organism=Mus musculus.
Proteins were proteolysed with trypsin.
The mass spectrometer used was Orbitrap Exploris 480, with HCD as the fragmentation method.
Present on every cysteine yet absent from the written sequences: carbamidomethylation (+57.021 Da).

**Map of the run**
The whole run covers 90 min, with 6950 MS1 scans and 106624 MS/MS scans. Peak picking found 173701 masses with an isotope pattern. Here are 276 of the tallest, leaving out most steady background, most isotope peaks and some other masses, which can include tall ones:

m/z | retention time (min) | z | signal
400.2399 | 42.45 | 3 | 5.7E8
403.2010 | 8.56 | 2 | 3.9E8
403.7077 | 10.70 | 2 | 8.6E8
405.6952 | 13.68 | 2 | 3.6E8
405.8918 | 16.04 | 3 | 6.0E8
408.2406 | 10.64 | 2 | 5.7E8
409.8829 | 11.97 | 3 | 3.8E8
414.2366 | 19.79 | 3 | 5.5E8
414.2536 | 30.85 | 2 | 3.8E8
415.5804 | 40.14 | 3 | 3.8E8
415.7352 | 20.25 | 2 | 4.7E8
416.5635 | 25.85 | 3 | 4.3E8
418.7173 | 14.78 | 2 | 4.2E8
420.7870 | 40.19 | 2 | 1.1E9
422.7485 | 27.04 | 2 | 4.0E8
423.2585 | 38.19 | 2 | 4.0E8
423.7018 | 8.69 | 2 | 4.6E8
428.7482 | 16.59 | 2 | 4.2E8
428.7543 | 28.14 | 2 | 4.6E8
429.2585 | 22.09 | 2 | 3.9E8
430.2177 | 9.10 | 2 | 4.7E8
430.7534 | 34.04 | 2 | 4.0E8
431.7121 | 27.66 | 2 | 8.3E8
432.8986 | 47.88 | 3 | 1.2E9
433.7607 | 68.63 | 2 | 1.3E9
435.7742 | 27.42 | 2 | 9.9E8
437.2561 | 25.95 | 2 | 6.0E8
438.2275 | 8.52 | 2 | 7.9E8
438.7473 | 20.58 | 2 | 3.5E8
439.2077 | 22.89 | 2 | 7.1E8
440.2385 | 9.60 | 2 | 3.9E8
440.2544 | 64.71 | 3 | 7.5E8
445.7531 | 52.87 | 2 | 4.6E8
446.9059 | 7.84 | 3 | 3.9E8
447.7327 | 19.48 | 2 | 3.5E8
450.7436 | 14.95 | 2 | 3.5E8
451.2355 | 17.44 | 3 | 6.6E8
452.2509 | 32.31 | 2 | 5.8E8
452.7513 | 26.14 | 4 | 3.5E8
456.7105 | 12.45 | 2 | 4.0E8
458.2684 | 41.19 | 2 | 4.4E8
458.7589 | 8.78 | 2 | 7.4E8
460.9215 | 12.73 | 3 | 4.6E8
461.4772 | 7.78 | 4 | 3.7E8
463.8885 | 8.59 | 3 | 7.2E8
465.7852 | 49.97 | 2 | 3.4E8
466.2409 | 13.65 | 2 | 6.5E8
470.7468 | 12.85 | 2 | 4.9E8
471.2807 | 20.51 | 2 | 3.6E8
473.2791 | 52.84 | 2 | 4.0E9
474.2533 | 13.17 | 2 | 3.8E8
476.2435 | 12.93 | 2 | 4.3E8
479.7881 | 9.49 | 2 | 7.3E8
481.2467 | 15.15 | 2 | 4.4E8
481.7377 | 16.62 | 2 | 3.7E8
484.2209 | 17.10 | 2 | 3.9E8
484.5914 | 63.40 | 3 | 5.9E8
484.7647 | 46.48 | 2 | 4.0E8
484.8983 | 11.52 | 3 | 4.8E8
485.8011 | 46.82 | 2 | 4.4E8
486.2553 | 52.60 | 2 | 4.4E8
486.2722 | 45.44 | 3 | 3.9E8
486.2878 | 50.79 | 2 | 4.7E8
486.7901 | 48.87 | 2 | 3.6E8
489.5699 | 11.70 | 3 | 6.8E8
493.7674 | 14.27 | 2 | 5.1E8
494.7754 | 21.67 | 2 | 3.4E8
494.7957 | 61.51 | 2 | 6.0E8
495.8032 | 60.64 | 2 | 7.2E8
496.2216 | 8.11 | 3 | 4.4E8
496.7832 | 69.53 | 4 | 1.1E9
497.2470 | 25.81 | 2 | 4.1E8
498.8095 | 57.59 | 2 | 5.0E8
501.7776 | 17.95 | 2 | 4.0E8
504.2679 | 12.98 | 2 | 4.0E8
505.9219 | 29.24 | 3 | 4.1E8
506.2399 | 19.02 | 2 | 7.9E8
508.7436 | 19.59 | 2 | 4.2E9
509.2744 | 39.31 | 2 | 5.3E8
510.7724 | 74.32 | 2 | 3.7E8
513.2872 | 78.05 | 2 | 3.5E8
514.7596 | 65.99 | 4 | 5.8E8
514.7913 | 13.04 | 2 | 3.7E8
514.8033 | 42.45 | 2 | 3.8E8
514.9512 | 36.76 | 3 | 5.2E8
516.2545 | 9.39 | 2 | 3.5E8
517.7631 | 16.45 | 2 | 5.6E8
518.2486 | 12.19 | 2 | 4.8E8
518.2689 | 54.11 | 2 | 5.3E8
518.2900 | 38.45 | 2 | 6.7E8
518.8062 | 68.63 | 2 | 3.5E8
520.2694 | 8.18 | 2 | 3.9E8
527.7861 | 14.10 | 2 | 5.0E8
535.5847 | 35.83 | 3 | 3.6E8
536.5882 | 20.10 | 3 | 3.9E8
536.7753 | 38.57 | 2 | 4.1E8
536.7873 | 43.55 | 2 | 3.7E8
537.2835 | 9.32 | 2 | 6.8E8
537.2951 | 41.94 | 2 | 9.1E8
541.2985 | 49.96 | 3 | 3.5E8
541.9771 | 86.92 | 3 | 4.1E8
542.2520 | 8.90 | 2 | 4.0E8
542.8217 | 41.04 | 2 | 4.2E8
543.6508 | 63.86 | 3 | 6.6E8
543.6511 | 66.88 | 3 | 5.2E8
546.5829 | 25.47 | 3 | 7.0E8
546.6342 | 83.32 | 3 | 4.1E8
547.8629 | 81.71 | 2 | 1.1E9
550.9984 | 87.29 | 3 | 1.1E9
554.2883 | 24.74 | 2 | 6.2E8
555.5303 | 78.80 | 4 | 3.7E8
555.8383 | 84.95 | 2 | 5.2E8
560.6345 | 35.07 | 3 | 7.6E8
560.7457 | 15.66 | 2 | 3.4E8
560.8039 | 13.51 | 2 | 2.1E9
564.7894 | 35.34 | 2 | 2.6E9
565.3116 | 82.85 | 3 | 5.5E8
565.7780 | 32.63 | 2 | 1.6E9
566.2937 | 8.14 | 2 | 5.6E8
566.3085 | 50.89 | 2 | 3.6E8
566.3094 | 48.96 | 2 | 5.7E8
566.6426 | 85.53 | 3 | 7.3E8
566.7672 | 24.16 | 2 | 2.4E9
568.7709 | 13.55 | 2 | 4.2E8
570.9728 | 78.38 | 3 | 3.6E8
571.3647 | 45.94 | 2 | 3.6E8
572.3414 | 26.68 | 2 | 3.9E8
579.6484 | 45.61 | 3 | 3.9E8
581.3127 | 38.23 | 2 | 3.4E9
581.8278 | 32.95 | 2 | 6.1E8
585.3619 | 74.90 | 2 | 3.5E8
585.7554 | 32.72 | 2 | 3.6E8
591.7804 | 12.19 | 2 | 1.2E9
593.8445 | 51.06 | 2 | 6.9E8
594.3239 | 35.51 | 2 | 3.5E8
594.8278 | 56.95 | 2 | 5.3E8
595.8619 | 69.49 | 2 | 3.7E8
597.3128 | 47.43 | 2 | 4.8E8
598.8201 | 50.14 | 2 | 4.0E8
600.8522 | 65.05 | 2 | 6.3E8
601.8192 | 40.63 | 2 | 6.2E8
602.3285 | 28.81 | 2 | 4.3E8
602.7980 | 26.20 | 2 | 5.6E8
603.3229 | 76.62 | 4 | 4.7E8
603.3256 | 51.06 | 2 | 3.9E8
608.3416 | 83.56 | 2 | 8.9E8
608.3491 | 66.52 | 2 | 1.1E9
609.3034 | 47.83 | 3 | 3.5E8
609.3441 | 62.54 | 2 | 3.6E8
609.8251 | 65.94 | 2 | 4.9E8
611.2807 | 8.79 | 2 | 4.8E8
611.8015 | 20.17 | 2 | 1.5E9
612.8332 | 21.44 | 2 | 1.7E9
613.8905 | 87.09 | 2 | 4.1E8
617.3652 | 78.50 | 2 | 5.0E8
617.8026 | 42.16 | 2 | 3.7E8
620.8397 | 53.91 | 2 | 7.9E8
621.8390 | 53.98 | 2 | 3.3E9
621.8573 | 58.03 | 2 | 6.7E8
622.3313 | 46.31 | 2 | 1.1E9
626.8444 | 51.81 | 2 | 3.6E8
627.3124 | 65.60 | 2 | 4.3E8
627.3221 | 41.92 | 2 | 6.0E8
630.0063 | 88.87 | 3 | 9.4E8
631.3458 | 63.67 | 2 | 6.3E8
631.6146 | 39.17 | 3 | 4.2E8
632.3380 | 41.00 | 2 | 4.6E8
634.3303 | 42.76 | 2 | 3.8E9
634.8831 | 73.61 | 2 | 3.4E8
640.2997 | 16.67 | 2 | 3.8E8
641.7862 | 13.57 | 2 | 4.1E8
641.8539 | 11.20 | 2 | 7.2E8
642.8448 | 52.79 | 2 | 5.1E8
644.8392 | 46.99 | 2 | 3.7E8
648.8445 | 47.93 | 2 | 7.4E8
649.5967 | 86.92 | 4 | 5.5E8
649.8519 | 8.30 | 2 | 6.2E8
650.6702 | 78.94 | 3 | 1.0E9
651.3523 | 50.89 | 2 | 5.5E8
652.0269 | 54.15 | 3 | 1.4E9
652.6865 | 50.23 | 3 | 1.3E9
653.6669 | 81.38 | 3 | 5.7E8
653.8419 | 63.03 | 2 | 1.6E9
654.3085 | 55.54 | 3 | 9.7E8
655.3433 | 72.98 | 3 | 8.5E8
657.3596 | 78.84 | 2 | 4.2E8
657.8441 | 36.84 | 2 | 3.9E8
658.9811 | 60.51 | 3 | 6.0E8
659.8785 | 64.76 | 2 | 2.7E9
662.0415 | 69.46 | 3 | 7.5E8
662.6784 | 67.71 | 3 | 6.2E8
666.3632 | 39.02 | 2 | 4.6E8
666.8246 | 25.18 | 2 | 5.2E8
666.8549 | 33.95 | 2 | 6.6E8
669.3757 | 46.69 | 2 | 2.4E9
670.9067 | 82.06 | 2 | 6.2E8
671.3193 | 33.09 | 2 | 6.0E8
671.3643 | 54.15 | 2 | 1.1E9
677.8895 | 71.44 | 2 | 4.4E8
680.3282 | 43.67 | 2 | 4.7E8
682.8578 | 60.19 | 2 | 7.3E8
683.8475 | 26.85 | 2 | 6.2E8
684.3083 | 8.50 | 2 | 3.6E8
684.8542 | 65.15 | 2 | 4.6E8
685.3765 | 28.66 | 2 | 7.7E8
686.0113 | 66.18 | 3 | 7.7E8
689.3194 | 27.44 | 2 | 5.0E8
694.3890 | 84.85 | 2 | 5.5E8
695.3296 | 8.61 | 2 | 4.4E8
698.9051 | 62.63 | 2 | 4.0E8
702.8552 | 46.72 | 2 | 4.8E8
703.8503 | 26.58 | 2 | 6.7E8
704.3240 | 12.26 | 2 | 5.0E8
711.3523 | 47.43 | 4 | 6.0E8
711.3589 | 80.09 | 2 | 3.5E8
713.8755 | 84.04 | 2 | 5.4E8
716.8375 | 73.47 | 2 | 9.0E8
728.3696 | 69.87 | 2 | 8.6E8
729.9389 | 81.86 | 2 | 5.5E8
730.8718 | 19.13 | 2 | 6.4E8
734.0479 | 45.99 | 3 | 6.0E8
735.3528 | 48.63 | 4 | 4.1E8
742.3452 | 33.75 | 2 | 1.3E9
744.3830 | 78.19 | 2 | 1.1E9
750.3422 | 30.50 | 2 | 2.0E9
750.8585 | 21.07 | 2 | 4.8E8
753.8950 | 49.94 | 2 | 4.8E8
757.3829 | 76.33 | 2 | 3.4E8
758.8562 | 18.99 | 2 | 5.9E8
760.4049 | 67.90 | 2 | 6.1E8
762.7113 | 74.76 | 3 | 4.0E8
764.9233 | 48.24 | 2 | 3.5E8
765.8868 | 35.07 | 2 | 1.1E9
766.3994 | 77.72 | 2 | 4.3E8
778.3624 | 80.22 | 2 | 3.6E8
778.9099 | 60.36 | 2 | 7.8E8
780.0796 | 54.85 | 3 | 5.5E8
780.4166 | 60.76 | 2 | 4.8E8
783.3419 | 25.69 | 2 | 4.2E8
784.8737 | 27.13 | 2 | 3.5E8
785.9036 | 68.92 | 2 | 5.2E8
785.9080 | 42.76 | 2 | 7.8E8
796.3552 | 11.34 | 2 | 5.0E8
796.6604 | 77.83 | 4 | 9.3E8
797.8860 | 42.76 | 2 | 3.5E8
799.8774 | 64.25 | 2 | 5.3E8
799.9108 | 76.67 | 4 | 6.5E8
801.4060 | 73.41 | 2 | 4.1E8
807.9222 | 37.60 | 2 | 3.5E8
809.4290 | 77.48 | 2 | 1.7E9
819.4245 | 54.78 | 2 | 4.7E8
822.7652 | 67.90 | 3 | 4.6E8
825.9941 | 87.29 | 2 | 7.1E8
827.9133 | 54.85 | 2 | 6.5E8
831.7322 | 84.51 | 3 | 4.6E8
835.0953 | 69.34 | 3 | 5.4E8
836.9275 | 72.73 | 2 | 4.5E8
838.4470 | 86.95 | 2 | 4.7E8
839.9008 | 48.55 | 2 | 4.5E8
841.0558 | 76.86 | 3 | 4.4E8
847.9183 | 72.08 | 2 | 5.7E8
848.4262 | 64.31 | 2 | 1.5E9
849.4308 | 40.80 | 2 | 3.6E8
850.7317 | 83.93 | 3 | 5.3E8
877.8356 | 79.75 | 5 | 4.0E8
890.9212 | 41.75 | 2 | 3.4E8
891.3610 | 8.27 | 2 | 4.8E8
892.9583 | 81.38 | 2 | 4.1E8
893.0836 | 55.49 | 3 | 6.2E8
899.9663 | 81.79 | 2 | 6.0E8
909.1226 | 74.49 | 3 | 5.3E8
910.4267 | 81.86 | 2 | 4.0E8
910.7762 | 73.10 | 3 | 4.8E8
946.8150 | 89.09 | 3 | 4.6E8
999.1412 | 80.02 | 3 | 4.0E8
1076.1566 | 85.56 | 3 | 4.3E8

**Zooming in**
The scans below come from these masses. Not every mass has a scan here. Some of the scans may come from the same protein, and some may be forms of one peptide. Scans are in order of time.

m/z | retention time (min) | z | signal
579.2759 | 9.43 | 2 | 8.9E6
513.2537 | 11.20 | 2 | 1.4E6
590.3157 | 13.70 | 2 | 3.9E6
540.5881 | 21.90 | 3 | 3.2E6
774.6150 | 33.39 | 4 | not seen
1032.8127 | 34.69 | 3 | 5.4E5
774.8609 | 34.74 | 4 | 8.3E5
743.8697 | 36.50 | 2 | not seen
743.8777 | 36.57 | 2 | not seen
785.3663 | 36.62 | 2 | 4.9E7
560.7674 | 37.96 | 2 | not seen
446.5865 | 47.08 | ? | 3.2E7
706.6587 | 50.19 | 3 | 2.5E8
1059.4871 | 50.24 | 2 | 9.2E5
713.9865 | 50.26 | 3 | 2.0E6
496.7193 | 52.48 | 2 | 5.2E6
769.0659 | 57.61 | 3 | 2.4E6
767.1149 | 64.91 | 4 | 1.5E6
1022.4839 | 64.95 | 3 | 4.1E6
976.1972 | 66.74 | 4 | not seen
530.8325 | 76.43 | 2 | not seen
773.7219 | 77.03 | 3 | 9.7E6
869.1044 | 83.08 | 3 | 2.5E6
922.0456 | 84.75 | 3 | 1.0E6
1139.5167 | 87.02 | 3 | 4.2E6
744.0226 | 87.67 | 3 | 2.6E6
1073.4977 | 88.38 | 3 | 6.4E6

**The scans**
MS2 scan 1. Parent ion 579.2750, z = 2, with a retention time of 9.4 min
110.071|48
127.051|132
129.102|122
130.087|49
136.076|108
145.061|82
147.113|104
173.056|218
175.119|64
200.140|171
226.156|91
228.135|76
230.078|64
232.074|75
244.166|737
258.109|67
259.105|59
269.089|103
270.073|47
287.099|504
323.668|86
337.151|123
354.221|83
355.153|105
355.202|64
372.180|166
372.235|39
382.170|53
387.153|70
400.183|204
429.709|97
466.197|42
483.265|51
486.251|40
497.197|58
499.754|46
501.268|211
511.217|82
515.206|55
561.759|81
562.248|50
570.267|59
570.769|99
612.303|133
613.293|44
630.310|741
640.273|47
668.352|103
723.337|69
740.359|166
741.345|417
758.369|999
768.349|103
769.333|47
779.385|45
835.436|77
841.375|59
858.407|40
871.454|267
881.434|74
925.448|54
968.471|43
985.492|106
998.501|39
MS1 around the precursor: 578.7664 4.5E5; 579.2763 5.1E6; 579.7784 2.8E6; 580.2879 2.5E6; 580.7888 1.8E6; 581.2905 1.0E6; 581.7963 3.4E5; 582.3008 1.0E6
Ranking:
1. GDNLQEEQPK [99%]
Protein: Xin actin-binding repeat-containing protein 1 (Xirp1, O70373)
Fragment matches:
129.10 → y1-18
130.09 → y1-17
145.06 → a2
147.11 → y1
173.06 → b2
200.14 → internal-NL-28
226.16 → y2-18
228.14 → internal-NL
230.08 → internal-DN
244.17 → y2
258.11 → internal-QE
259.11 → a3
269.09 → b3-18
270.07 → b3-17
287.10 → b3
355.20 → y3-17
382.17 → b4-18
387.15 → internal-QEE
400.18 → b4
501.27 → y4
511.22 → b5-17
570.27 → precursor-18^2+
570.77 → precursor-17^2+
612.30 → y5-18
630.31 → y5
740.36 → y6-18
741.35 → y6-17
758.37 → y6
871.45 → y7
968.47 → y8-17
985.49 → y8

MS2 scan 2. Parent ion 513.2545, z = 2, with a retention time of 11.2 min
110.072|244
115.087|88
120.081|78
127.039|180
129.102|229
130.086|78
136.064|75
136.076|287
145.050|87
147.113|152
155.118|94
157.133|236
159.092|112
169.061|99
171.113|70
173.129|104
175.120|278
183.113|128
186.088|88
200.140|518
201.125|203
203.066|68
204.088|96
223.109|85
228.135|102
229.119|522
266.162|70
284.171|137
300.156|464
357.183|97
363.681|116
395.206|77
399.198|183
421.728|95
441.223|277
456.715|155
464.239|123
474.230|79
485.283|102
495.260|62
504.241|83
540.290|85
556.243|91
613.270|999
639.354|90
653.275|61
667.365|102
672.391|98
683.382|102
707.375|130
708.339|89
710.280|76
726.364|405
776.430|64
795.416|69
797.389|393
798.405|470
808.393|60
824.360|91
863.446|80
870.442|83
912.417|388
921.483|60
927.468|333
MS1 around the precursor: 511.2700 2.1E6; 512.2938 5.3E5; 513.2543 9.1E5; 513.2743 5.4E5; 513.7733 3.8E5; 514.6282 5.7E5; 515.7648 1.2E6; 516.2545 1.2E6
Ranking:
1. LDAIGDHER [99%]
Protein: Xin actin-binding repeat-containing protein 1 (Xirp1, O70373)
Fragment matches:
110.07 → H immonium
171.11 → internal-IG
175.12 → y1
201.13 → a2
229.12 → b2
300.16 → b3
363.68 → y6^2+
399.20 → y7^2+
441.22 → y3
456.72 → y8^2+
556.24 → y4
613.27 → y5
708.34 → y6-18
726.36 → y6
797.39 → y7
912.42 → y8

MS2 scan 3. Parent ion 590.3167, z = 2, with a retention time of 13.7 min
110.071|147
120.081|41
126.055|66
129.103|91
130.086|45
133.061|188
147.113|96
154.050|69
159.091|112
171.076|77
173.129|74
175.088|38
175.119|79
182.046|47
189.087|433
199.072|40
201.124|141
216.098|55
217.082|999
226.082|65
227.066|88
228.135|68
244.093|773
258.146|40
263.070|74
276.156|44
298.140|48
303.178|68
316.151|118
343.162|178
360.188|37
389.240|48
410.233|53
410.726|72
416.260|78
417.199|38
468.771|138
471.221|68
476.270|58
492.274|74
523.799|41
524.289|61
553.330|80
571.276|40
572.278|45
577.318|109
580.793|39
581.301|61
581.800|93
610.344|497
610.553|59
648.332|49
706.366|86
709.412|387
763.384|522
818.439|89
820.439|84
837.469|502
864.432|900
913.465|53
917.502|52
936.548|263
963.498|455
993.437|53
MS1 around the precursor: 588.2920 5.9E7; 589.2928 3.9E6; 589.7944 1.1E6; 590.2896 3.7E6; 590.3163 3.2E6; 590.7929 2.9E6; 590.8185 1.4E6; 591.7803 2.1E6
Ranking:
1. DQVQVGHLQR [99%]
Protein: Xin actin-binding repeat-containing protein 1 (Xirp1, O70373)
Fragment matches:
110.07 → H immonium
175.12 → y1
216.10 → a2
226.08 → b2-18
227.07 → b2-17
244.09 → b2
303.18 → y2
343.16 → b3
410.73 → y7-17^2+
416.26 → y3
468.77 → y8^2+
471.22 → b4
524.29 → y9-17^2+
581.80 → precursor-17^2+
610.34 → y5
709.41 → y6
820.44 → y7-17
837.47 → y7
936.55 → y8
Likely co-fragmented peptide: SEVTGETSLEK/2 at m/z 590.29, with y1 147.11, b2 217.08, y2 276.16, b3 316.15, y3 389.24, b4 417.20, y4 476.27, y5 577.32, y6 706.37, y7 763.38, y8 864.43, y9 963.50

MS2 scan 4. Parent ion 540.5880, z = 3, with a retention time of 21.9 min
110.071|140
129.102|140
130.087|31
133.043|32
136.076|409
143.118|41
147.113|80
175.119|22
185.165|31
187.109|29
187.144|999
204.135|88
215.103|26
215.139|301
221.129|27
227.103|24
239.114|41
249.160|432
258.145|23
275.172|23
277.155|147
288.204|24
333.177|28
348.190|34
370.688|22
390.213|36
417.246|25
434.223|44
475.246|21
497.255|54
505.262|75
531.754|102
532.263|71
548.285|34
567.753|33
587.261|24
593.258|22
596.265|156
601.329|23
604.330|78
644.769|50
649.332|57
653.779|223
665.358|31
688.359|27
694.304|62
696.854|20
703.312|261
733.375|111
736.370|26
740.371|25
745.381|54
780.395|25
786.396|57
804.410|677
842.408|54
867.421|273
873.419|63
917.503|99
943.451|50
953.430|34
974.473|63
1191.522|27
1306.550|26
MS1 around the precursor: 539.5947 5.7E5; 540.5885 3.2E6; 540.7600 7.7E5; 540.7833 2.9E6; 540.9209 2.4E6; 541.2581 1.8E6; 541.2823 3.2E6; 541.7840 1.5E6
Ranking:
1. TLVDGCTSHTGTWGK [99%]
Protein: Collagen alpha-1(I) chain (Col1a1, P11087)
Fragment matches:
110.07 → H immonium
129.10 → y1-18
130.09 → y1-17
133.04 → C(cam) immonium
147.11 → y1
187.11 → y2-17
187.14 → a2
204.14 → y2
215.10 → internal-VD
215.14 → b2
239.11 → internal-HT
390.21 → y3
548.29 → y5
567.75 → y10^2+
587.26 → y11-18^2+
596.27 → y11^2+
644.77 → y12-18^2+
649.33 → y6
653.78 → y12^2+
694.30 → y13-18^2+
703.31 → y13^2+
786.40 → y7
873.42 → y8
974.47 → y9
1191.52 → y11
1306.55 → y12

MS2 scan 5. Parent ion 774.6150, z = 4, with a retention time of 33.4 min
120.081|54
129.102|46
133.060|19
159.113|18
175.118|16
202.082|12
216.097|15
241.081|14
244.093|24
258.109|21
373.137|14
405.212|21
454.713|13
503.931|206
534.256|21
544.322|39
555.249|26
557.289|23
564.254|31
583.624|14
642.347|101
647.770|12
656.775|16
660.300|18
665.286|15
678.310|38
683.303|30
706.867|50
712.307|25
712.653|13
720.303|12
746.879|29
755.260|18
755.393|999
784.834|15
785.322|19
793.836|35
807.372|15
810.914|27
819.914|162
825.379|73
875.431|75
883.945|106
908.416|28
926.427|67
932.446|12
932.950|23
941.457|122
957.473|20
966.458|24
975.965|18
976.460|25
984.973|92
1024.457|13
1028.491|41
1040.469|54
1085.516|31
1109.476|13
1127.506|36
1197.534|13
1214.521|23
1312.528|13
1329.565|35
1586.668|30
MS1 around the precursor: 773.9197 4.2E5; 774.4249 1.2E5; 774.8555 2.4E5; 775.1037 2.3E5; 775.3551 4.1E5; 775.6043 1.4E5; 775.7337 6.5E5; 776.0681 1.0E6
Ranking:
1. KFEEGSFTNSSDQEPEGLRPSGGDVQAAR [99%]
Protein: Xin actin-binding repeat-containing protein 1 (Xirp1, O70373)
Fragment matches:
120.08 → F immonium
175.12 → y1
202.08 → internal-NS
216.10 → internal-TN
244.09 → internal-DQ
258.11 → internal-QE
373.14 → internal-DQE
405.21 → b3
454.71 → b8-18^2+
503.93 → y15^3+
534.26 → b4
544.32 → y5
555.25 → b10-18^2+
557.29 → y11^2+
564.25 → b10^2+
642.35 → y13^2+
656.78 → b12-17^2+
660.30 → b6-18
665.29 → b12^2+
678.31 → b6
706.87 → y14^2+
720.30 → b13-18^2+
746.88 → y15-17^2+
755.39 → y15^2+
784.83 → b14-18^2+
785.32 → b14-17^2+
793.84 → b14^2+
807.37 → b7-18
810.91 → y16-18^2+
819.91 → y16^2+
825.38 → b7
875.43 → y17-17^2+
883.95 → y17^2+
908.42 → b8-18
926.43 → b8
932.45 → y18-18^2+
932.95 → y18-17^2+
941.46 → y18^2+
957.47 → y10
975.97 → y19-18^2+
976.46 → y19-17^2+
984.97 → y19^2+
1028.49 → y20^2+
1040.47 → b9
1085.52 → y21^2+
1127.51 → b10
1312.53 → b12-17
1329.57 → b12
1586.67 → b14

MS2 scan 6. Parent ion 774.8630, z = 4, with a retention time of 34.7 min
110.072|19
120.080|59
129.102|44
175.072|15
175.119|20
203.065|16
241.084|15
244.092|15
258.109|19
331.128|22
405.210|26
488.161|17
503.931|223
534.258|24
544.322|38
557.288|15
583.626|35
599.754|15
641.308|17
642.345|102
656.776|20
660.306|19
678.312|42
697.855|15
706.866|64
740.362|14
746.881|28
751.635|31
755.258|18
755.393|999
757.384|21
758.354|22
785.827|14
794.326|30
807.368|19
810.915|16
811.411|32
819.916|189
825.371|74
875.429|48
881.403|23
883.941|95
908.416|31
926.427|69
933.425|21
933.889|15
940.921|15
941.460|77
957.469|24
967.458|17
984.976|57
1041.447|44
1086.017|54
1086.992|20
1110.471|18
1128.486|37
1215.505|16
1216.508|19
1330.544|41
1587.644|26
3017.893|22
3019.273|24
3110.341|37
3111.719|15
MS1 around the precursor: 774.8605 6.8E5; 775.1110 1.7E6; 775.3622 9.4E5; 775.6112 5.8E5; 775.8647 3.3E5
Against scan 5, the neutral mass is about 0.99 Da heavier. Shared peaks include scan 5's y13^2+, y14^2+, y15^2+, y15^3+, y16^2+, y17^2+, y18^2+ and y19^2+. Moved by the same mass, divided by the ion's charge: scan 5's b9 to 1041.45, b10 to 1128.49, b12 to 1330.54, b14 to 1587.64, b14^2+ to 794.33.
Ranking:
1. KFEEGSFTN(deam)SSDQEPEGLRPSGGDVQAAR [99%]
Protein: Xin actin-binding repeat-containing protein 1 (Xirp1, O70373)
Fragment matches:
120.08 → F immonium
175.07 → internal-SS
175.12 → y1
203.07 → internal-N(deam)S
244.09 → internal-DQ
258.11 → internal-QE
331.13 → internal-SDQ
405.21 → b3
503.93 → y15^3+
534.26 → b4
544.32 → y5
557.29 → y11^2+
599.75 → b11-17^2+
642.35 → y13^2+
656.78 → b12-18^2+
660.31 → b6-18
678.31 → b6
697.86 → y14-18^2+
706.87 → y14^2+
746.88 → y15-17^2+
755.39 → y15^2+
785.83 → b14-17^2+
794.33 → b14^2+
807.37 → b7-18
810.92 → y16-18^2+
811.41 → y16-17^2+
819.92 → y16^2+
825.37 → b7
875.43 → y17-17^2+
883.94 → y17^2+
908.42 → b8-18
926.43 → b8
941.46 → y18^2+
957.47 → y10
984.98 → y19^2+
1041.45 → b9
1086.02 → y21^2+
1110.47 → b10-18
1128.49 → b10
1215.51 → b11
1216.51 → b11 M+1
1330.54 → b12
1587.64 → b14

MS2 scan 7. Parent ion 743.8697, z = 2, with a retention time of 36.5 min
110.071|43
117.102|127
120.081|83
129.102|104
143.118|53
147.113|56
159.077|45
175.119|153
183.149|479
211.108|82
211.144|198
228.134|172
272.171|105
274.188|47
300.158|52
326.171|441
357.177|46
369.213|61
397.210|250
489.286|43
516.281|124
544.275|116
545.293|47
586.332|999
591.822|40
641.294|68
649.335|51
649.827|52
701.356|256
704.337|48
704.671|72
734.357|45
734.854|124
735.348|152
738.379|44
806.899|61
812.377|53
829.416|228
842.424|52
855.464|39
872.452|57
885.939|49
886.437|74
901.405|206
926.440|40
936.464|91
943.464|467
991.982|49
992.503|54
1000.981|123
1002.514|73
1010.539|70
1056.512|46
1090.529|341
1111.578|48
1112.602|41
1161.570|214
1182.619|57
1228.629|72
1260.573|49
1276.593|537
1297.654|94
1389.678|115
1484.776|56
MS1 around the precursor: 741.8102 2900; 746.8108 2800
Ranking:
1. PLDAFNQDPSQVR [99%]
Protein: Xin actin-binding repeat-containing protein 1 (Xirp1, O70373)
Fragment matches:
120.08 → F immonium
175.12 → y1
183.15 → a2
211.14 → b2
228.13 → internal-QV
274.19 → y2
300.16 → internal-LDA
326.17 → b3
369.21 → a4
397.21 → b4
516.28 → a5
544.28 → b5
586.33 → y5
641.29 → b6-17
701.36 → y6
735.35 → precursor-17^2+
829.42 → y7
901.41 → b8
926.44 → y8-17
943.46 → y8
1090.53 → y9
1161.57 → y10
1276.59 → y11
1389.68 → y12

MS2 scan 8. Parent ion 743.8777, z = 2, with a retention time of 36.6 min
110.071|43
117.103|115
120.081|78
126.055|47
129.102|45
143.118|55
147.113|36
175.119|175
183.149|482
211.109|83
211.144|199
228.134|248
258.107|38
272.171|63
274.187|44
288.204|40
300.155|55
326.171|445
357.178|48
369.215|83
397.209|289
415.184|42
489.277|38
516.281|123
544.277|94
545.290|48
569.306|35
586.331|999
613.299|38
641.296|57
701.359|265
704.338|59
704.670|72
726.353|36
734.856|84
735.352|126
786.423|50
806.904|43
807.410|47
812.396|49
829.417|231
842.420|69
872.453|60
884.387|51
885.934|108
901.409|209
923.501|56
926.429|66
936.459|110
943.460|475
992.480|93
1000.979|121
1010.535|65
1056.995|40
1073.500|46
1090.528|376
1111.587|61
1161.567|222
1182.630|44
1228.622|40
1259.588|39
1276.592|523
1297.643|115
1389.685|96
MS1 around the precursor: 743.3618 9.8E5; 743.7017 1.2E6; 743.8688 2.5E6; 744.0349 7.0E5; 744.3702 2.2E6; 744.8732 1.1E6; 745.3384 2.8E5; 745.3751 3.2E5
The same precursor as scan 7 and at about the same time. Shared peaks include scan 7's y5, y6, y7, y8, y9, y10, y11 and y12.
Ranking:
1. PLDAFNQDPSQVR [90%]
Protein: Xin actin-binding repeat-containing protein 1 (Xirp1, O70373)
Fragment matches:
120.08 → F immonium
175.12 → y1
183.15 → a2
211.14 → b2
228.13 → internal-QV
274.19 → y2
300.16 → internal-LDA
326.17 → b3
369.22 → a4
397.21 → b4
489.28 → y4
516.28 → a5
544.28 → b5
569.31 → y5-17
586.33 → y5
641.30 → b6-17
701.36 → y6
735.35 → precursor-17^2+
812.40 → y7-17
829.42 → y7
884.39 → b8-17
901.41 → b8
926.43 → y8-17
943.46 → y8
1073.50 → y9-17
1090.53 → y9
1161.57 → y10
1276.59 → y11
1389.69 → y12

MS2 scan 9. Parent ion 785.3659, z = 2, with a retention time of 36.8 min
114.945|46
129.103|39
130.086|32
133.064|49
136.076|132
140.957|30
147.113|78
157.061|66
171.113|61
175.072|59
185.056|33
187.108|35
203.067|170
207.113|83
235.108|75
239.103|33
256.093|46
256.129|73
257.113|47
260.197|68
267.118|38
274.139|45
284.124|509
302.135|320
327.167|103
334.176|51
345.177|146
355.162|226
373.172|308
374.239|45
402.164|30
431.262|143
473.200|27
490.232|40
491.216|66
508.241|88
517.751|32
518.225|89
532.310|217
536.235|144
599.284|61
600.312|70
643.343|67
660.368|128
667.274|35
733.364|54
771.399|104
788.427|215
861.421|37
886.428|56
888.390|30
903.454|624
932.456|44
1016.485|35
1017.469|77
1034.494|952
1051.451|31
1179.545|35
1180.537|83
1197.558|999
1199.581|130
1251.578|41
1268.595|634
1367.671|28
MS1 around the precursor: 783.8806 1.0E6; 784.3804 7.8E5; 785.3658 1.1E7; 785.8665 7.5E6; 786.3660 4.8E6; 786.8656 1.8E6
Ranking:
1. N(deam)SVAYMDQQTGNLK [99%]
Protein: Collagen alpha-1(I) chain (Col1a1, P11087)
Fragment matches:
129.10 → y1-18
130.09 → y1-17
136.08 → Y immonium
147.11 → y1
171.11 → internal-VA
175.07 → a2
185.06 → b2-18
187.11 → internal-SV
203.07 → b2
207.11 → internal-AY-28
235.11 → internal-AY
260.20 → y2
274.14 → a3
284.12 → b3-18
302.14 → b3
334.18 → internal-VAY
345.18 → a4
355.16 → b4-18
373.17 → b4
374.24 → y3
431.26 → y4
473.20 → internal-DQQT
508.24 → a5
517.75 → y9^2+
518.23 → b5-18
532.31 → y5
536.24 → b5
599.28 → y10^2+
643.34 → y6-17
660.37 → y6
667.27 → b6
771.40 → y7-17
788.43 → y7
886.43 → y8-17
903.45 → y8
1016.49 → y9-18
1017.47 → y9-17
1034.49 → y9
1179.55 → y10-18
1180.54 → y10-17
1197.56 → y10
1251.58 → y11-17
1268.60 → y11
1367.67 → y12

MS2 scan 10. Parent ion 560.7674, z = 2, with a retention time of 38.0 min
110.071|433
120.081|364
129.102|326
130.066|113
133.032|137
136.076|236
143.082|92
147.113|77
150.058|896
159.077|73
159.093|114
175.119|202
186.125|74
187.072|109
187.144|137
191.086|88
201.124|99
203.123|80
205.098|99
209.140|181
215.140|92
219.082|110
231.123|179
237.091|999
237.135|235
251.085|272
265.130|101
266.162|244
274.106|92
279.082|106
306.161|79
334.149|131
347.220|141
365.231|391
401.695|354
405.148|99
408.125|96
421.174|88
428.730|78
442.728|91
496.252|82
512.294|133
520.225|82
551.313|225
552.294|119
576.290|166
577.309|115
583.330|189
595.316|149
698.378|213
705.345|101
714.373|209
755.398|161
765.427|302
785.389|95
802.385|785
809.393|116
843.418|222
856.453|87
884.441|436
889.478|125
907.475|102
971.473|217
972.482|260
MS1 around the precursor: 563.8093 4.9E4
Ranking:
1. KHVWFGESM [99%]
Protein: Collagen alpha-1(I) chain (Col1a1, P11087) (or a close relative)
Fragment matches:
110.07 → H immonium
120.08 → F immonium
150.06 → y1
159.08 → internal-GE-28
159.09 → W immonium
187.07 → internal-GE
205.10 → internal-FG
209.14 → internal-HV-28
219.08 → y2-18
237.09 → y2
237.14 → internal-HV
266.16 → b2
347.22 → b3-18
365.23 → b3
405.15 → y4-18
421.17 → internal-FGES
442.73 → b7^2+
551.31 → b4
698.38 → b5
755.40 → b6
856.45 → a7
884.44 → b7
971.47 → b8
972.48 → b8 M+1

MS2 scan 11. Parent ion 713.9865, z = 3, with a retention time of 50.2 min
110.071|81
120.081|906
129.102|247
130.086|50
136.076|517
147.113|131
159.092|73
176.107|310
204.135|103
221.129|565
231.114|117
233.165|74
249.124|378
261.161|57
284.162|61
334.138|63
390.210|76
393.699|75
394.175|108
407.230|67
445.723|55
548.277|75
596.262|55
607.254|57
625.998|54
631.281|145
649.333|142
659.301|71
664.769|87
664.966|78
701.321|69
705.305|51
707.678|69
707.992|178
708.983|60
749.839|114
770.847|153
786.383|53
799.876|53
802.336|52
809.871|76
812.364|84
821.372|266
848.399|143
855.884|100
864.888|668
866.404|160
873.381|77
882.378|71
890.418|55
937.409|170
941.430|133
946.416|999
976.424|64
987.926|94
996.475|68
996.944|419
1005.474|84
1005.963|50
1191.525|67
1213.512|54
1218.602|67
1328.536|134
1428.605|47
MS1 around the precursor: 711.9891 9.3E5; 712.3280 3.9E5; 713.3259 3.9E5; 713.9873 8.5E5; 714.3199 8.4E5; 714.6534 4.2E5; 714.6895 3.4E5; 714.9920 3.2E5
Relative to scan 4, the neutral mass is about 520.20 Da heavier. Recurring here: that scan's y1, y2, y3, y5, y6, y7, y11 and y11^2+.
Ranking:
1. FTYSTLVDGCTSHTGTWGK with a sodium ion in place of a proton (+21.982 Da); the site is not settled [90%]
Protein: Collagen alpha-1(I) chain (Col1a1, P11087)
Fragment matches:
110.07 → H immonium
120.08 → F immonium
129.10 → y1-18
130.09 → y1-17
136.08 → Y immonium
147.11 → y1
159.09 → W immonium
204.14 → y2
221.13 → a2
231.11 → b2-18
249.12 → b2
390.21 → y3
393.70 → y7^2+
394.18 → b3-18
548.28 → y5
596.26 → y11^2+
631.28 → y17^3+
649.33 → y6
664.77 → y12^2+
664.97 → y18^3+
705.31 → y13-18^2+
707.99 → precursor-18^3+
770.85 → y14^2+
786.38 → y7
812.36 → y15-18^2+
821.37 → y15^2+
855.88 → y16-18^2+
864.89 → y16^2+
937.41 → y17-18^2+
946.42 → y17^2+
987.93 → y18-18^2+
996.94 → y18^2+
1191.53 → y11
1328.54 → y12

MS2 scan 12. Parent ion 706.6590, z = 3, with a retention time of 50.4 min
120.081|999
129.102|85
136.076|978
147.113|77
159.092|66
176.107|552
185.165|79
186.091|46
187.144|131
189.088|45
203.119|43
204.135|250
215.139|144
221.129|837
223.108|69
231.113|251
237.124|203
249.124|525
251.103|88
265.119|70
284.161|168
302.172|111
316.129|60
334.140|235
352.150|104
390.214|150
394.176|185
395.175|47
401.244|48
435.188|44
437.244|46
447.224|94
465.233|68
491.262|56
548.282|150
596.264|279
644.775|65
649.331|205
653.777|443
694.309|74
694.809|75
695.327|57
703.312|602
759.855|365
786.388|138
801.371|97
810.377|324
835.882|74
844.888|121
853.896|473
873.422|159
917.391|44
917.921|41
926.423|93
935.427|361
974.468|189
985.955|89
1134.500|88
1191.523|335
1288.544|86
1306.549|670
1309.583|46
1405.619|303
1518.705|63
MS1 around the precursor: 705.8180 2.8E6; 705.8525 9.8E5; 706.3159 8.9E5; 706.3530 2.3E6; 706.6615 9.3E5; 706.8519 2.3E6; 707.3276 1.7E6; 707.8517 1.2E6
Relative to scan 11, this peptide measures about 21.98 Da lighter. Recurring here: that scan's y1, y2, y3, y5, y6, y7, y11 and y11^2+. Moved by the same mass, divided by the ion's charge: scan 11's y12 to 1306.55, y12^2+ to 653.78, y14^2+ to 759.86, y15^2+ to 810.38, y16^2+ to 853.90.
Ranking:
1. FTYSTLVDGCTSHTGTWGK [99%]
Protein: Collagen alpha-1(I) chain (Col1a1, P11087)
Fragment matches:
120.08 → F immonium
129.10 → y1-18
136.08 → Y immonium
147.11 → y1
159.09 → W immonium
187.14 → internal-TL-28
189.09 → internal-ST
204.14 → y2
215.14 → internal-TL
221.13 → a2
223.11 → internal-YS-28
231.11 → b2-18
237.12 → internal-TY-28
249.12 → b2
251.10 → internal-YS
265.12 → internal-TY
284.16 → internal-STL-18
302.17 → internal-STL
334.14 → internal-TYS-18
352.15 → internal-TYS
390.21 → y3
394.18 → b3-18
465.23 → internal-YSTL
491.26 → y4
548.28 → y5
596.26 → y11^2+
644.78 → y12-18^2+
649.33 → y6
653.78 → y12^2+
694.31 → y13-18^2+
694.81 → y13-18^2+ M+1
703.31 → y13^2+
759.86 → y14^2+
786.39 → y7
801.37 → y15-18^2+
810.38 → y15^2+
844.89 → y16-18^2+
853.90 → y16^2+
873.42 → y8
926.42 → y17-18^2+
935.43 → y17^2+
974.47 → y9
985.96 → y18^2+
1134.50 → y10
1191.52 → y11
1288.54 → y12-18
1306.55 → y12
1405.62 → y13
1518.71 → y14

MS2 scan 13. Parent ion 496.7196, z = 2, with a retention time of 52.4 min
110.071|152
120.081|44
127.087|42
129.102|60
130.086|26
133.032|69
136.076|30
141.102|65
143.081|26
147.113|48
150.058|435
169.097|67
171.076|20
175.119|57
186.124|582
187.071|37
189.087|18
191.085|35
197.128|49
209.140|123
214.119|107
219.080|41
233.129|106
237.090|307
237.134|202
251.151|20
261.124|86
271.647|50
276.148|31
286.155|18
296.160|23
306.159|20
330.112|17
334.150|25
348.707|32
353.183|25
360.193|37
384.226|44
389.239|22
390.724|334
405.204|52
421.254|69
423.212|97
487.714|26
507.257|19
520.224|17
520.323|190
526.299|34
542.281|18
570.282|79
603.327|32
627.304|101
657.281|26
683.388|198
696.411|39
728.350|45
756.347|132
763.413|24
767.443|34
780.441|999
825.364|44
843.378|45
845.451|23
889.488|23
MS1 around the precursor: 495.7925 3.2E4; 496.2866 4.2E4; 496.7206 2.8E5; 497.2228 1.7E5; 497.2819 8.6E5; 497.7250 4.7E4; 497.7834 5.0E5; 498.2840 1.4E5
Relative to scan 10, this peptide measures about 128.10 Da lighter. The peaks in common include that scan's y1 and y2. Moved by the same mass: scan 10's b3 to 237.13 (b2 here), b4 to 423.21 (b3 here), b5 to 570.28 (b4 here), b6 to 627.30 (b5 here), b7 to 756.35 (b6 here).
Ranking:
1. HVWFGESM [99%]
Protein: Collagen alpha-1(I) chain (Col1a1, P11087) (or a close relative)
Fragment matches:
110.07 → H immonium
120.08 → F immonium
150.06 → y1
209.14 → a2
219.08 → y2-18
237.09 → y2
237.13 → b2
405.20 → b3-18
423.21 → b3
487.71 → precursor-18^2+
570.28 → b4
627.30 → b5
728.35 → a6
756.35 → b6
825.36 → b7-18
843.38 → b7

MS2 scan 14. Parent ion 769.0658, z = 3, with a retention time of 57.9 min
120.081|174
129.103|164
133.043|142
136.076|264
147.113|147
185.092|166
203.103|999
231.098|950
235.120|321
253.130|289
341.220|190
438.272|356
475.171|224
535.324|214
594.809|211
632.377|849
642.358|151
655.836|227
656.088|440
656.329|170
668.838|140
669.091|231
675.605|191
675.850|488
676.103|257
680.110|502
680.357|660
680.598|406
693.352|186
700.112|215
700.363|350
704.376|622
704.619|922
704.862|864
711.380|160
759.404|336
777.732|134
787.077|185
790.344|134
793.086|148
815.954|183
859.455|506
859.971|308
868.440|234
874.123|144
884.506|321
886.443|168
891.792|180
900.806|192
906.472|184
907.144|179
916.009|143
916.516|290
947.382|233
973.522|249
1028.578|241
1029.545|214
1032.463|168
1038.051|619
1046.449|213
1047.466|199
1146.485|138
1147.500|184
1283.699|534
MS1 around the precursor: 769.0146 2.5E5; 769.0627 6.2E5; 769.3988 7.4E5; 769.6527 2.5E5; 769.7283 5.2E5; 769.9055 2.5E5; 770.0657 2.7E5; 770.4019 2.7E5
Ranking:
1. TEEDLSLPHPSAPEGLPPPPPK [99%]
Protein: Xin actin-binding repeat-containing protein 1 (Xirp1, O70373)
Fragment matches:
129.10 → y1-18
147.11 → y1
203.10 → a2
231.10 → b2
341.22 → y3
438.27 → y4
475.17 → b4
535.32 → y5
632.38 → y6
642.36 → y13^2+
759.40 → y15^2+
815.95 → y16^2+
916.01 → y18^2+
916.52 → y18^2+ M+1
973.52 → y19^2+
1028.58 → y10
1038.05 → y20^2+
1283.70 → y13

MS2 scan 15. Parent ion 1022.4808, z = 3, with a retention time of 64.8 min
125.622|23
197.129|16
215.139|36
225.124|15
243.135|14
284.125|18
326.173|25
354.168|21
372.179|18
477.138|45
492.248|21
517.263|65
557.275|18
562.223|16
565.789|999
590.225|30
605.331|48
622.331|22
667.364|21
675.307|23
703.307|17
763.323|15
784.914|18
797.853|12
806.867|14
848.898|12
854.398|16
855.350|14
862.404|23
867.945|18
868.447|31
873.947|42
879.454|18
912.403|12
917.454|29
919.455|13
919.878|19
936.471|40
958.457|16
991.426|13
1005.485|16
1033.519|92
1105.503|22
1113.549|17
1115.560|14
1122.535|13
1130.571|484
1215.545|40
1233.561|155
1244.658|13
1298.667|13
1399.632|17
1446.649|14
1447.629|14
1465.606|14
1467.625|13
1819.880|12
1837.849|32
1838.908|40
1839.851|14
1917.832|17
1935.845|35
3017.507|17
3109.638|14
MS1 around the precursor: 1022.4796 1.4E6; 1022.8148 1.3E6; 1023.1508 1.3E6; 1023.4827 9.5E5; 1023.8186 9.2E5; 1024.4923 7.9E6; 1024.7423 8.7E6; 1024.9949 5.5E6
Ranking:
1. EIEVDEKDFQPS(ph)PDLIPPGPDVQHQR [98%]
Protein: Xin actin-binding repeat-containing protein 1 (Xirp1, O70373)
Fragment matches:
215.14 → a2
225.12 → b2-18
243.14 → b2
326.17 → internal-PDL
354.17 → b3-18
372.18 → b3
477.14 → internal-PS(ph)PD
517.26 → y9^2+
557.28 → y10-17^2+
565.79 → y10^2+
590.23 → internal-PS(ph)PDL
622.33 → y11^2+
667.36 → y5
703.31 → internal-PS(ph)PDLI
784.91 → y14^2+
855.35 → b14^2+
867.95 → y16-98^2+
868.45 → y16-98^2+ M+1
879.45 → y7
936.47 → y8
1033.52 → y9
1105.50 → b9
1113.55 → y10-17
1130.57 → y10
1215.55 → b10-18
1233.56 → b10
1399.63 → b12-98
1917.83 → b16-18
1935.85 → b16

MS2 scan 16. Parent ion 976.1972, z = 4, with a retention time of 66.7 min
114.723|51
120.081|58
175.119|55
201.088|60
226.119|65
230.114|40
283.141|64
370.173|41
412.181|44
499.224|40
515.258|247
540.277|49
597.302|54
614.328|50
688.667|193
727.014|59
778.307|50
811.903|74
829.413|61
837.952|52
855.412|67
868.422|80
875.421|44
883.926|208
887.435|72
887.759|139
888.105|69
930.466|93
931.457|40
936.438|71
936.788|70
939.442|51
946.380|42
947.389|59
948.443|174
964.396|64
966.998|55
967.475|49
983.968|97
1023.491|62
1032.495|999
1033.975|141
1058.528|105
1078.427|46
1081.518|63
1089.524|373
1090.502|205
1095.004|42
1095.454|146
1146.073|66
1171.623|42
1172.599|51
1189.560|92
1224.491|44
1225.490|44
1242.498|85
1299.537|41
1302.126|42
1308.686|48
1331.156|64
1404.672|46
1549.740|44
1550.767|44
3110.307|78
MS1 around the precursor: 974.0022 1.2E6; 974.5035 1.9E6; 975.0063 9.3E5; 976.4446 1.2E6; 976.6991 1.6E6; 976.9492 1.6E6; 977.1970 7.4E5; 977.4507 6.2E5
Ranking:
1. AETQSCTWMFGPQSLNPAEGSGEQHLQTSQVPAGDR [99%]
Protein: Xin actin-binding repeat-containing protein 1 (Xirp1, O70373)
Fragment matches:
120.08 → F immonium
175.12 → y1
201.09 → b2
226.12 → internal-PQ
230.11 → internal-TQ
283.14 → internal-GPQ
370.17 → internal-GPQS
412.18 → b4-18
499.22 → b5-18
515.26 → y5
540.28 → internal-PQSLN
597.30 → y6-17
614.33 → y6
688.67 → y20^3+
778.31 → b7
811.90 → y15^2+
829.41 → y8
855.41 → y16^2+
868.42 → y25^3+
875.42 → y17-17^2+
883.93 → y17^2+
887.44 → y26^3+
930.47 → y9
936.44 → y27^3+
939.44 → y18-18^2+
946.38 → b8-18
948.44 → y18^2+
964.40 → b8
983.97 → y19^2+
1023.49 → y20-18^2+
1032.50 → y20^2+
1058.53 → y10
1089.52 → y21^2+
1146.07 → y22^2+
1171.62 → y11
1189.56 → y23^2+
1224.49 → b10-18
1225.49 → b10-18 M+1
1242.50 → b10
1299.54 → b11
1302.13 → y25^2+
1308.69 → y12

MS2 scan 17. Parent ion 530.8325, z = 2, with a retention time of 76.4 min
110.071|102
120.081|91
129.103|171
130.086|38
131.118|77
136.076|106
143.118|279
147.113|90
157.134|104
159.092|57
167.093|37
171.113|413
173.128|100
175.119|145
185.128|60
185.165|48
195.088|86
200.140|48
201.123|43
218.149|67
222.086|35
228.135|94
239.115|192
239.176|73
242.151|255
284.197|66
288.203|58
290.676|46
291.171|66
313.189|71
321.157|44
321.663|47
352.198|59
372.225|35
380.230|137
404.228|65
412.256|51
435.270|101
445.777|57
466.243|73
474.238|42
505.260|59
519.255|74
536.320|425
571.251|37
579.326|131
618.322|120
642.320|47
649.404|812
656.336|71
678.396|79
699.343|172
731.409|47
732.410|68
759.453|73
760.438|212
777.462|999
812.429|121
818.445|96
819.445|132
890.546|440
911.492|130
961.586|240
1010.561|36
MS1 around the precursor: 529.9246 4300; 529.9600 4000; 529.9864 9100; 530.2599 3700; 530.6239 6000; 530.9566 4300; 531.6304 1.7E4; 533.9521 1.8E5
Ranking:
1. VAIQLTFLR [99%]
Protein: Collagen alpha-1(I) chain (Col1a1, P11087)
Fragment matches:
120.08 → F immonium
143.12 → a2
157.13 → internal-AI-28
171.11 → b2
175.12 → y1
185.13 → internal-AI
242.15 → internal-IQ
284.20 → b3
288.20 → y2
313.19 → internal-AIQ
380.23 → y6-18^2+
412.26 → b4
435.27 → y3
445.78 → y7^2+
536.32 → y4
649.40 → y5
759.45 → y6-18
760.44 → y6-17
777.46 → y6
890.55 → y7
961.59 → y8

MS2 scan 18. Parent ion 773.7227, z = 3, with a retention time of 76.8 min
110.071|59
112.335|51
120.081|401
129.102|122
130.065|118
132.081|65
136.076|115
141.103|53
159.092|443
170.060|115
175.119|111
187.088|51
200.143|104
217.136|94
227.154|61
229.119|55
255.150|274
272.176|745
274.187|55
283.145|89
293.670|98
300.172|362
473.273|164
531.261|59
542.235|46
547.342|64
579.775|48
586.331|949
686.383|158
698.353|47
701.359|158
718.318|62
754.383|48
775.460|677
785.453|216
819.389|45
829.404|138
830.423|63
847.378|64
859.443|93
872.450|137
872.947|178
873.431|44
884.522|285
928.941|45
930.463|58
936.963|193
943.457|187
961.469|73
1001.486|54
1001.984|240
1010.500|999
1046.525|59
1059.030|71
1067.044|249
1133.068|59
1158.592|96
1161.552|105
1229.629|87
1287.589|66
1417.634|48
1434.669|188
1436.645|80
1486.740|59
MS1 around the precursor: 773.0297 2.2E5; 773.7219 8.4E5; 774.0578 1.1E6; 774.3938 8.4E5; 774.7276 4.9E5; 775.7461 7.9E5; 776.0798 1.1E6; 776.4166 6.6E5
Against scan 8, the neutral mass is about 832.41 Da heavier. Recurring here: scan 8's y1, y2, y5, y6, y7, y8 and y10. Shifted by that mass: scan 8's b3 to 1158.59 (b9 here), b4 to 1229.63 (b10 here).
Ranking:
1. WLFETRPLDAFNQDPSQVR [99%]
Protein: Xin actin-binding repeat-containing protein 1 (Xirp1, O70373)
Fragment matches:
120.08 → F immonium
159.09 → W immonium
175.12 → y1
229.12 → internal-LD
272.18 → a2
274.19 → y2
293.67 → y5^2+
300.17 → b2
586.33 → y5
701.36 → y6
829.40 → y7
872.45 → y15^2+
872.95 → y15^2+ M+1
936.96 → y16^2+
943.46 → y8
1001.49 → y17-18^2+
1001.98 → y17-17^2+
1010.50 → y17^2+
1067.04 → y18^2+
1158.59 → b9
1161.55 → y10
1229.63 → b10
1486.74 → y13
Likely co-fragmented peptide: GHFEAFGTLTDCVVVVNPQTK/3 at m/z 773.72, with y4 473.27, b5 542.24, y6 686.38, y7 785.45, b8 847.38, y8 884.52

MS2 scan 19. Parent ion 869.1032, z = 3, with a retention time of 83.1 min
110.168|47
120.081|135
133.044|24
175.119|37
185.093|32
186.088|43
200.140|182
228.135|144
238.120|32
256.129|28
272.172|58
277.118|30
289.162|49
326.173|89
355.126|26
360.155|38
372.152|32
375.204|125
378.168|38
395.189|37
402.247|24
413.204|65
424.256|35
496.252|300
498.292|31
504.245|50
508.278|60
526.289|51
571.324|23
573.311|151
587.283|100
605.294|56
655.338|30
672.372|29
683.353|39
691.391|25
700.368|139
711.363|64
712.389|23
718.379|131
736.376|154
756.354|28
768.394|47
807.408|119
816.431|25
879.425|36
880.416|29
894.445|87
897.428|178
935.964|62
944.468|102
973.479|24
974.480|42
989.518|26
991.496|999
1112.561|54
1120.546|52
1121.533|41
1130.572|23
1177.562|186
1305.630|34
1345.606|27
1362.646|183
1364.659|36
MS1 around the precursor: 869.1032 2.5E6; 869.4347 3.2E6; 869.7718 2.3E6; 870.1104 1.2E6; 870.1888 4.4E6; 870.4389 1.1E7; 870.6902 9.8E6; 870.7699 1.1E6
Ranking:
1. NLFETLPLDSIGQGEPSAYGNINR [99%]
Protein: Xin actin-binding repeat-containing protein 1 (Xirp1, O70373)
Fragment matches:
120.08 → F immonium
175.12 → y1
185.09 → internal-PS
186.09 → internal-GQ
200.14 → a2
228.14 → b2
238.12 → internal-PSA-18
256.13 → internal-PSA
277.12 → internal-FE
289.16 → y2
326.17 → internal-PLD
360.16 → internal-FET-18
372.15 → internal-GQGE
375.20 → b3
378.17 → internal-FET
402.25 → y3
413.20 → internal-PLDS
496.25 → y9^2+
504.25 → b4
526.29 → internal-PLDSI
573.31 → y5
587.28 → b5-18
605.29 → b5
700.37 → b6-18
718.38 → b6
736.38 → y6
807.41 → y7
894.45 → y8
944.47 → y18^2+
973.48 → y9-18
974.48 → y9-17
991.50 → y9
1112.56 → b10-18
1120.55 → y10
1130.57 → b10
1177.56 → y11
1305.63 → y12
1345.61 → y13-17
1362.65 → y13

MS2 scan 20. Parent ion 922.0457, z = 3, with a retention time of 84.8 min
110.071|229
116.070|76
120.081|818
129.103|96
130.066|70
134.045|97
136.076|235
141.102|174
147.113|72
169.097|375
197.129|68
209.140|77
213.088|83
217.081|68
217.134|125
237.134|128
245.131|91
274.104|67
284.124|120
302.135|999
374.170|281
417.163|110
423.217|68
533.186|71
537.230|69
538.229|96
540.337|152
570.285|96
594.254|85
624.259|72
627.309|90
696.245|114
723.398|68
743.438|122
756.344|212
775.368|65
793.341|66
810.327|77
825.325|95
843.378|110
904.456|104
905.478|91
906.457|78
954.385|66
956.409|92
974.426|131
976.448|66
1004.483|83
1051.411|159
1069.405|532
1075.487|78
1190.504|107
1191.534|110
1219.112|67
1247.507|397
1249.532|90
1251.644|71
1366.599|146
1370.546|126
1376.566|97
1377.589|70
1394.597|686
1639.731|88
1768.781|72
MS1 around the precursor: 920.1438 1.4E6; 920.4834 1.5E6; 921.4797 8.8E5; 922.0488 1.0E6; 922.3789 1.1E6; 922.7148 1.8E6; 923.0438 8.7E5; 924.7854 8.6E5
Against scan 13, the neutral mass is about 1771.69 Da heavier. Recurring here: that scan's b2, b3, b4, b5, b6 and b7.
Ranking:
1. HVWFGESMTDGFPFEYGSEGSDPAD [99%]
Protein: Collagen alpha-1(I) chain (Col1a1, P11087)
Fragment matches:
110.07 → H immonium
120.08 → F immonium
134.05 → y1
136.08 → Y immonium
141.10 → internal-PA-28
169.10 → internal-PA
209.14 → a2
213.09 → internal-DP
217.08 → internal-ES
217.13 → internal-FP-28
237.13 → b2
245.13 → internal-FP
274.10 → internal-GES
284.12 → y3-18
302.14 → y3
374.17 → internal-PFE
417.16 → y4
423.22 → b3
538.23 → b9^2+
570.29 → b4
594.25 → internal-PFEYG
624.26 → b11^2+
627.31 → b5
756.34 → b6
843.38 → b7
956.41 → b8-18
974.43 → b8
1075.49 → b9
1190.50 → b10
1247.51 → b11
1366.60 → a12
1370.55 → y13
1376.57 → b12-18
1394.60 → b12

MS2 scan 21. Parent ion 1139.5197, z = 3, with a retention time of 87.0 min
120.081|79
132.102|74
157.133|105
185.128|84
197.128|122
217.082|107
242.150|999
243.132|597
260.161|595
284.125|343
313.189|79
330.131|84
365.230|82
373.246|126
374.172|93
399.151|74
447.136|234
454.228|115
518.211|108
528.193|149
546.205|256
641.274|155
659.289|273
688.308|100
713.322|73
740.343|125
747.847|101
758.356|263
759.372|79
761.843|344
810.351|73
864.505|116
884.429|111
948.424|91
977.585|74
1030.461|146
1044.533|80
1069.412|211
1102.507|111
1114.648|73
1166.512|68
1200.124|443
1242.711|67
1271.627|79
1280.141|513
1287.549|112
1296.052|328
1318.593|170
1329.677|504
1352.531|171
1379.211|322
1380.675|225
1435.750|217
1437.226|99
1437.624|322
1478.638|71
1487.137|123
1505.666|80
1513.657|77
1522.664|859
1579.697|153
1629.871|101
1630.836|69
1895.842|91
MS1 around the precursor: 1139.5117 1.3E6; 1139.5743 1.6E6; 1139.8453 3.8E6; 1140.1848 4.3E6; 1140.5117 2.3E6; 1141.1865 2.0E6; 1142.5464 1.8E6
Ranking:
1. KHVWFGESMTDGFPFEYGSEGSDPADVAIQL [90%]
Protein: Collagen alpha-1(I) chain (Col1a1, P11087)
Fragment matches:
120.08 → F immonium
132.10 → y1
242.15 → y2-18
243.13 → y2-17
260.16 → y2
284.13 → internal-DPA
313.19 → internal-AIQ
365.23 → b3
373.25 → y3
374.17 → internal-PFE
399.15 → internal-DPAD
454.23 → internal-PADVA
688.31 → b12^2+
761.84 → b13^2+
884.43 → b7
948.42 → b16^2+
1102.51 → b9
1166.51 → b20^2+
1287.55 → b23-17^2+
1296.05 → b23^2+
1318.59 → b11
1437.62 → b26^2+
1478.64 → b27-17^2+
1487.14 → b27^2+
1505.67 → b13-17
1513.66 → b28-18^2+
1522.66 → b13
1895.84 → b16

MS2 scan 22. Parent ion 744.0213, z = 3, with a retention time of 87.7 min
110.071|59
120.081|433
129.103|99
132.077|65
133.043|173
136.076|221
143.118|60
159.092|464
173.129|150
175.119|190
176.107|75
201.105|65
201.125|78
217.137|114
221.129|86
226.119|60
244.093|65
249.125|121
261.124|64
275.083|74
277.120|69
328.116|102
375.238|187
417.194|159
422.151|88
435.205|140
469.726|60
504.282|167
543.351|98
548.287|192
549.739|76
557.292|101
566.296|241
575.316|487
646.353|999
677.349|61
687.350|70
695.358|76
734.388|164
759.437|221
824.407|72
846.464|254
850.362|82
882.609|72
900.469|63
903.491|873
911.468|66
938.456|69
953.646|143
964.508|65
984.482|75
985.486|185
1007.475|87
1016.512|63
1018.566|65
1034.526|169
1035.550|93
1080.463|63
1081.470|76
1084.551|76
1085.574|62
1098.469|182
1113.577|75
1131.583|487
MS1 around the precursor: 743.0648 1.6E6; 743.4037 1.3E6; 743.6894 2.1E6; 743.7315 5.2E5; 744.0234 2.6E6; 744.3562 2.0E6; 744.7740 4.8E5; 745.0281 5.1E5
Ranking:
1. FTWLFENCPMGSLAAESIR selected as M+1 [99%]
Protein: Xin actin-binding repeat-containing protein 1 (Xirp1, O70373)
Fragment matches:
120.08 → F immonium
133.04 → C(cam) immonium
159.09 → W immonium
173.13 → internal-SL-28
175.12 → y1
201.13 → internal-SL
221.13 → a2
244.09 → internal-EN
249.13 → b2
275.08 → internal-NC
277.12 → internal-FE
375.24 → y3
417.19 → b3-18
435.21 → b3
504.28 → y4
548.29 → b4
557.29 → y11-18^2+
566.30 → y11^2+
575.32 → y5
646.35 → y6
677.35 → b5-18
695.36 → b5
759.44 → y7
824.41 → b6
846.46 → y8
903.49 → y9
938.46 → b7
1016.51 → y10-18
1034.53 → y10
1080.46 → b8-18
1081.47 → b8-18 M+1
1098.47 → b8
1113.58 → y11-18
1131.58 → y11

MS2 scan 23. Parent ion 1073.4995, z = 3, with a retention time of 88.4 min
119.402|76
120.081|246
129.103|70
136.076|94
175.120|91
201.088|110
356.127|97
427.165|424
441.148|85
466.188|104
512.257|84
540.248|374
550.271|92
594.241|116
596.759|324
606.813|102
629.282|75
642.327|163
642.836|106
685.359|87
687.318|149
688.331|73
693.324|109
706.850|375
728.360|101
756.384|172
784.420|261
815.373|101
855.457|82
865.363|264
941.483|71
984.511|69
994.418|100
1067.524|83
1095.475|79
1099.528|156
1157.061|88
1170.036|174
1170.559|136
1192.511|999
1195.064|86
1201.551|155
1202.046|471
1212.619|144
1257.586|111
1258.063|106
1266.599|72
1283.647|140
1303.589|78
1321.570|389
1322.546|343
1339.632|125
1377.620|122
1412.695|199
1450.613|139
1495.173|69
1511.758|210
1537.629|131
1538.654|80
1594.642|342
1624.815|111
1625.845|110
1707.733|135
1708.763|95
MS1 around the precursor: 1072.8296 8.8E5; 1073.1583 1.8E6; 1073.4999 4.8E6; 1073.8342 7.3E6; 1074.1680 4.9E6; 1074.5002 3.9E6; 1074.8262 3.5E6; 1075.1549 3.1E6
Ranking:
1. KNLEEAVAEDLAEVLGSEEPTEGDVQCMR [99%]
Protein: Xin actin-binding repeat-containing protein 1 (Xirp1, O70373)
Fragment matches:
175.12 → y1
201.09 → internal-EA
466.19 → y3
550.27 → b10^2+
594.24 → y4
596.76 → y10^2+
606.81 → b11^2+
642.33 → b12^2+
685.36 → b6
693.32 → y5
706.85 → b13^2+
756.38 → b14^2+
784.42 → b7
855.46 → b8
865.36 → y7
984.51 → b9
994.42 → y8
1095.48 → y9
1099.53 → b10
1192.51 → y10
1212.62 → b11
1266.60 → b12-17
1283.65 → b12
1321.57 → y11
1412.70 → b13
1450.61 → y12
1511.76 → b14
1537.63 → y13
1594.64 → y14
1624.82 → b15
1707.73 → y15

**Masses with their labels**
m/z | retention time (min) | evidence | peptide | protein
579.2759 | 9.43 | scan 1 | GDNLQEEQPK | Xirp1
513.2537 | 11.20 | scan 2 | LDAIGDHER | Xirp1
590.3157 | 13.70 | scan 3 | DQVQVGHLQR | Xirp1
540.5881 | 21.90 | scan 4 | TLVDGCTSHTGTWGK | Col1a1
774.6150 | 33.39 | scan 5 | KFEEGSFTNSSDQEPEGLRPSGGDVQAAR | Xirp1
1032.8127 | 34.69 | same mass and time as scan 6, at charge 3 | KFEEGSFTN(deam)SSDQEPEGLRPSGGDVQAAR | Xirp1
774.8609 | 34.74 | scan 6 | KFEEGSFTN(deam)SSDQEPEGLRPSGGDVQAAR | Xirp1
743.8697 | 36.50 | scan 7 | PLDAFNQDPSQVR | Xirp1
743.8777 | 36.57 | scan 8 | PLDAFNQDPSQVR | Xirp1
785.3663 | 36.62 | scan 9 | N(deam)SVAYMDQQTGNLK | Col1a1
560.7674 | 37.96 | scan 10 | KHVWFGESM | Col1a1 (or a close relative)
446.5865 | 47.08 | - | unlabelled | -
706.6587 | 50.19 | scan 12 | FTYSTLVDGCTSHTGTWGK | Col1a1
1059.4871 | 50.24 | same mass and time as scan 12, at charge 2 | FTYSTLVDGCTSHTGTWGK | Col1a1
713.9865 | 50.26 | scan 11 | FTYSTLVDGCTSHTGTWGK, carrying a sodium ion in place of a proton (+21.982 Da) at an undetermined site | Col1a1
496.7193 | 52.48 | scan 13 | HVWFGESM | Col1a1 (or a close relative)
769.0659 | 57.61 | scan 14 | TEEDLSLPHPSAPEGLPPPPPK | Xirp1
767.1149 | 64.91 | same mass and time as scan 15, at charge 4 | EIEVDEKDFQPS(ph)PDLIPPGPDVQHQR | Xirp1
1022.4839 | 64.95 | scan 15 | EIEVDEKDFQPS(ph)PDLIPPGPDVQHQR | Xirp1
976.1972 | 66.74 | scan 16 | AETQSCTWMFGPQSLNPAEGSGEQHLQTSQVPAGDR | Xirp1
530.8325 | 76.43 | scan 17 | VAIQLTFLR | Col1a1
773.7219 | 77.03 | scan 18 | WLFETRPLDAFNQDPSQVR | Xirp1
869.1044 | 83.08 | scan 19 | NLFETLPLDSIGQGEPSAYGNINR | Xirp1
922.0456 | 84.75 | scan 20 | HVWFGESMTDGFPFEYGSEGSDPAD | Col1a1
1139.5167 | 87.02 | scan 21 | KHVWFGESMTDGFPFEYGSEGSDPADVAIQL | Col1a1
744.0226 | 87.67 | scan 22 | FTWLFENCPMGSLAAESIR selected as M+1 | Xirp1
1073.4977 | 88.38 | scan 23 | KNLEEAVAEDLAEVLGSEEPTEGDVQCMR | Xirp1

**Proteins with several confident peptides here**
- Scans 1, 2, 3, 5, 6, 7, 8, 14, 15, 16, 18, 19, 22 and 23: 12 peptides of Xin actin-binding repeat-containing protein 1 (Xirp1, O70373). These scans cover residues 18-39, 67-95, 103-111, 129-157, 271-289, 321-346, 395-404, 447-470, 625-660 and 732-760 of its 1129 residues.
- Scans 4, 9, 10, 11, 12, 13, 17, 20 and 21: 8 peptides of Collagen alpha-1(I) chain (Col1a1, P11087). These scans cover residues 1311-1345, 1361-1374 and 1395-1413 of its 1453 residues. 2 of the peptides could also come from a close relative.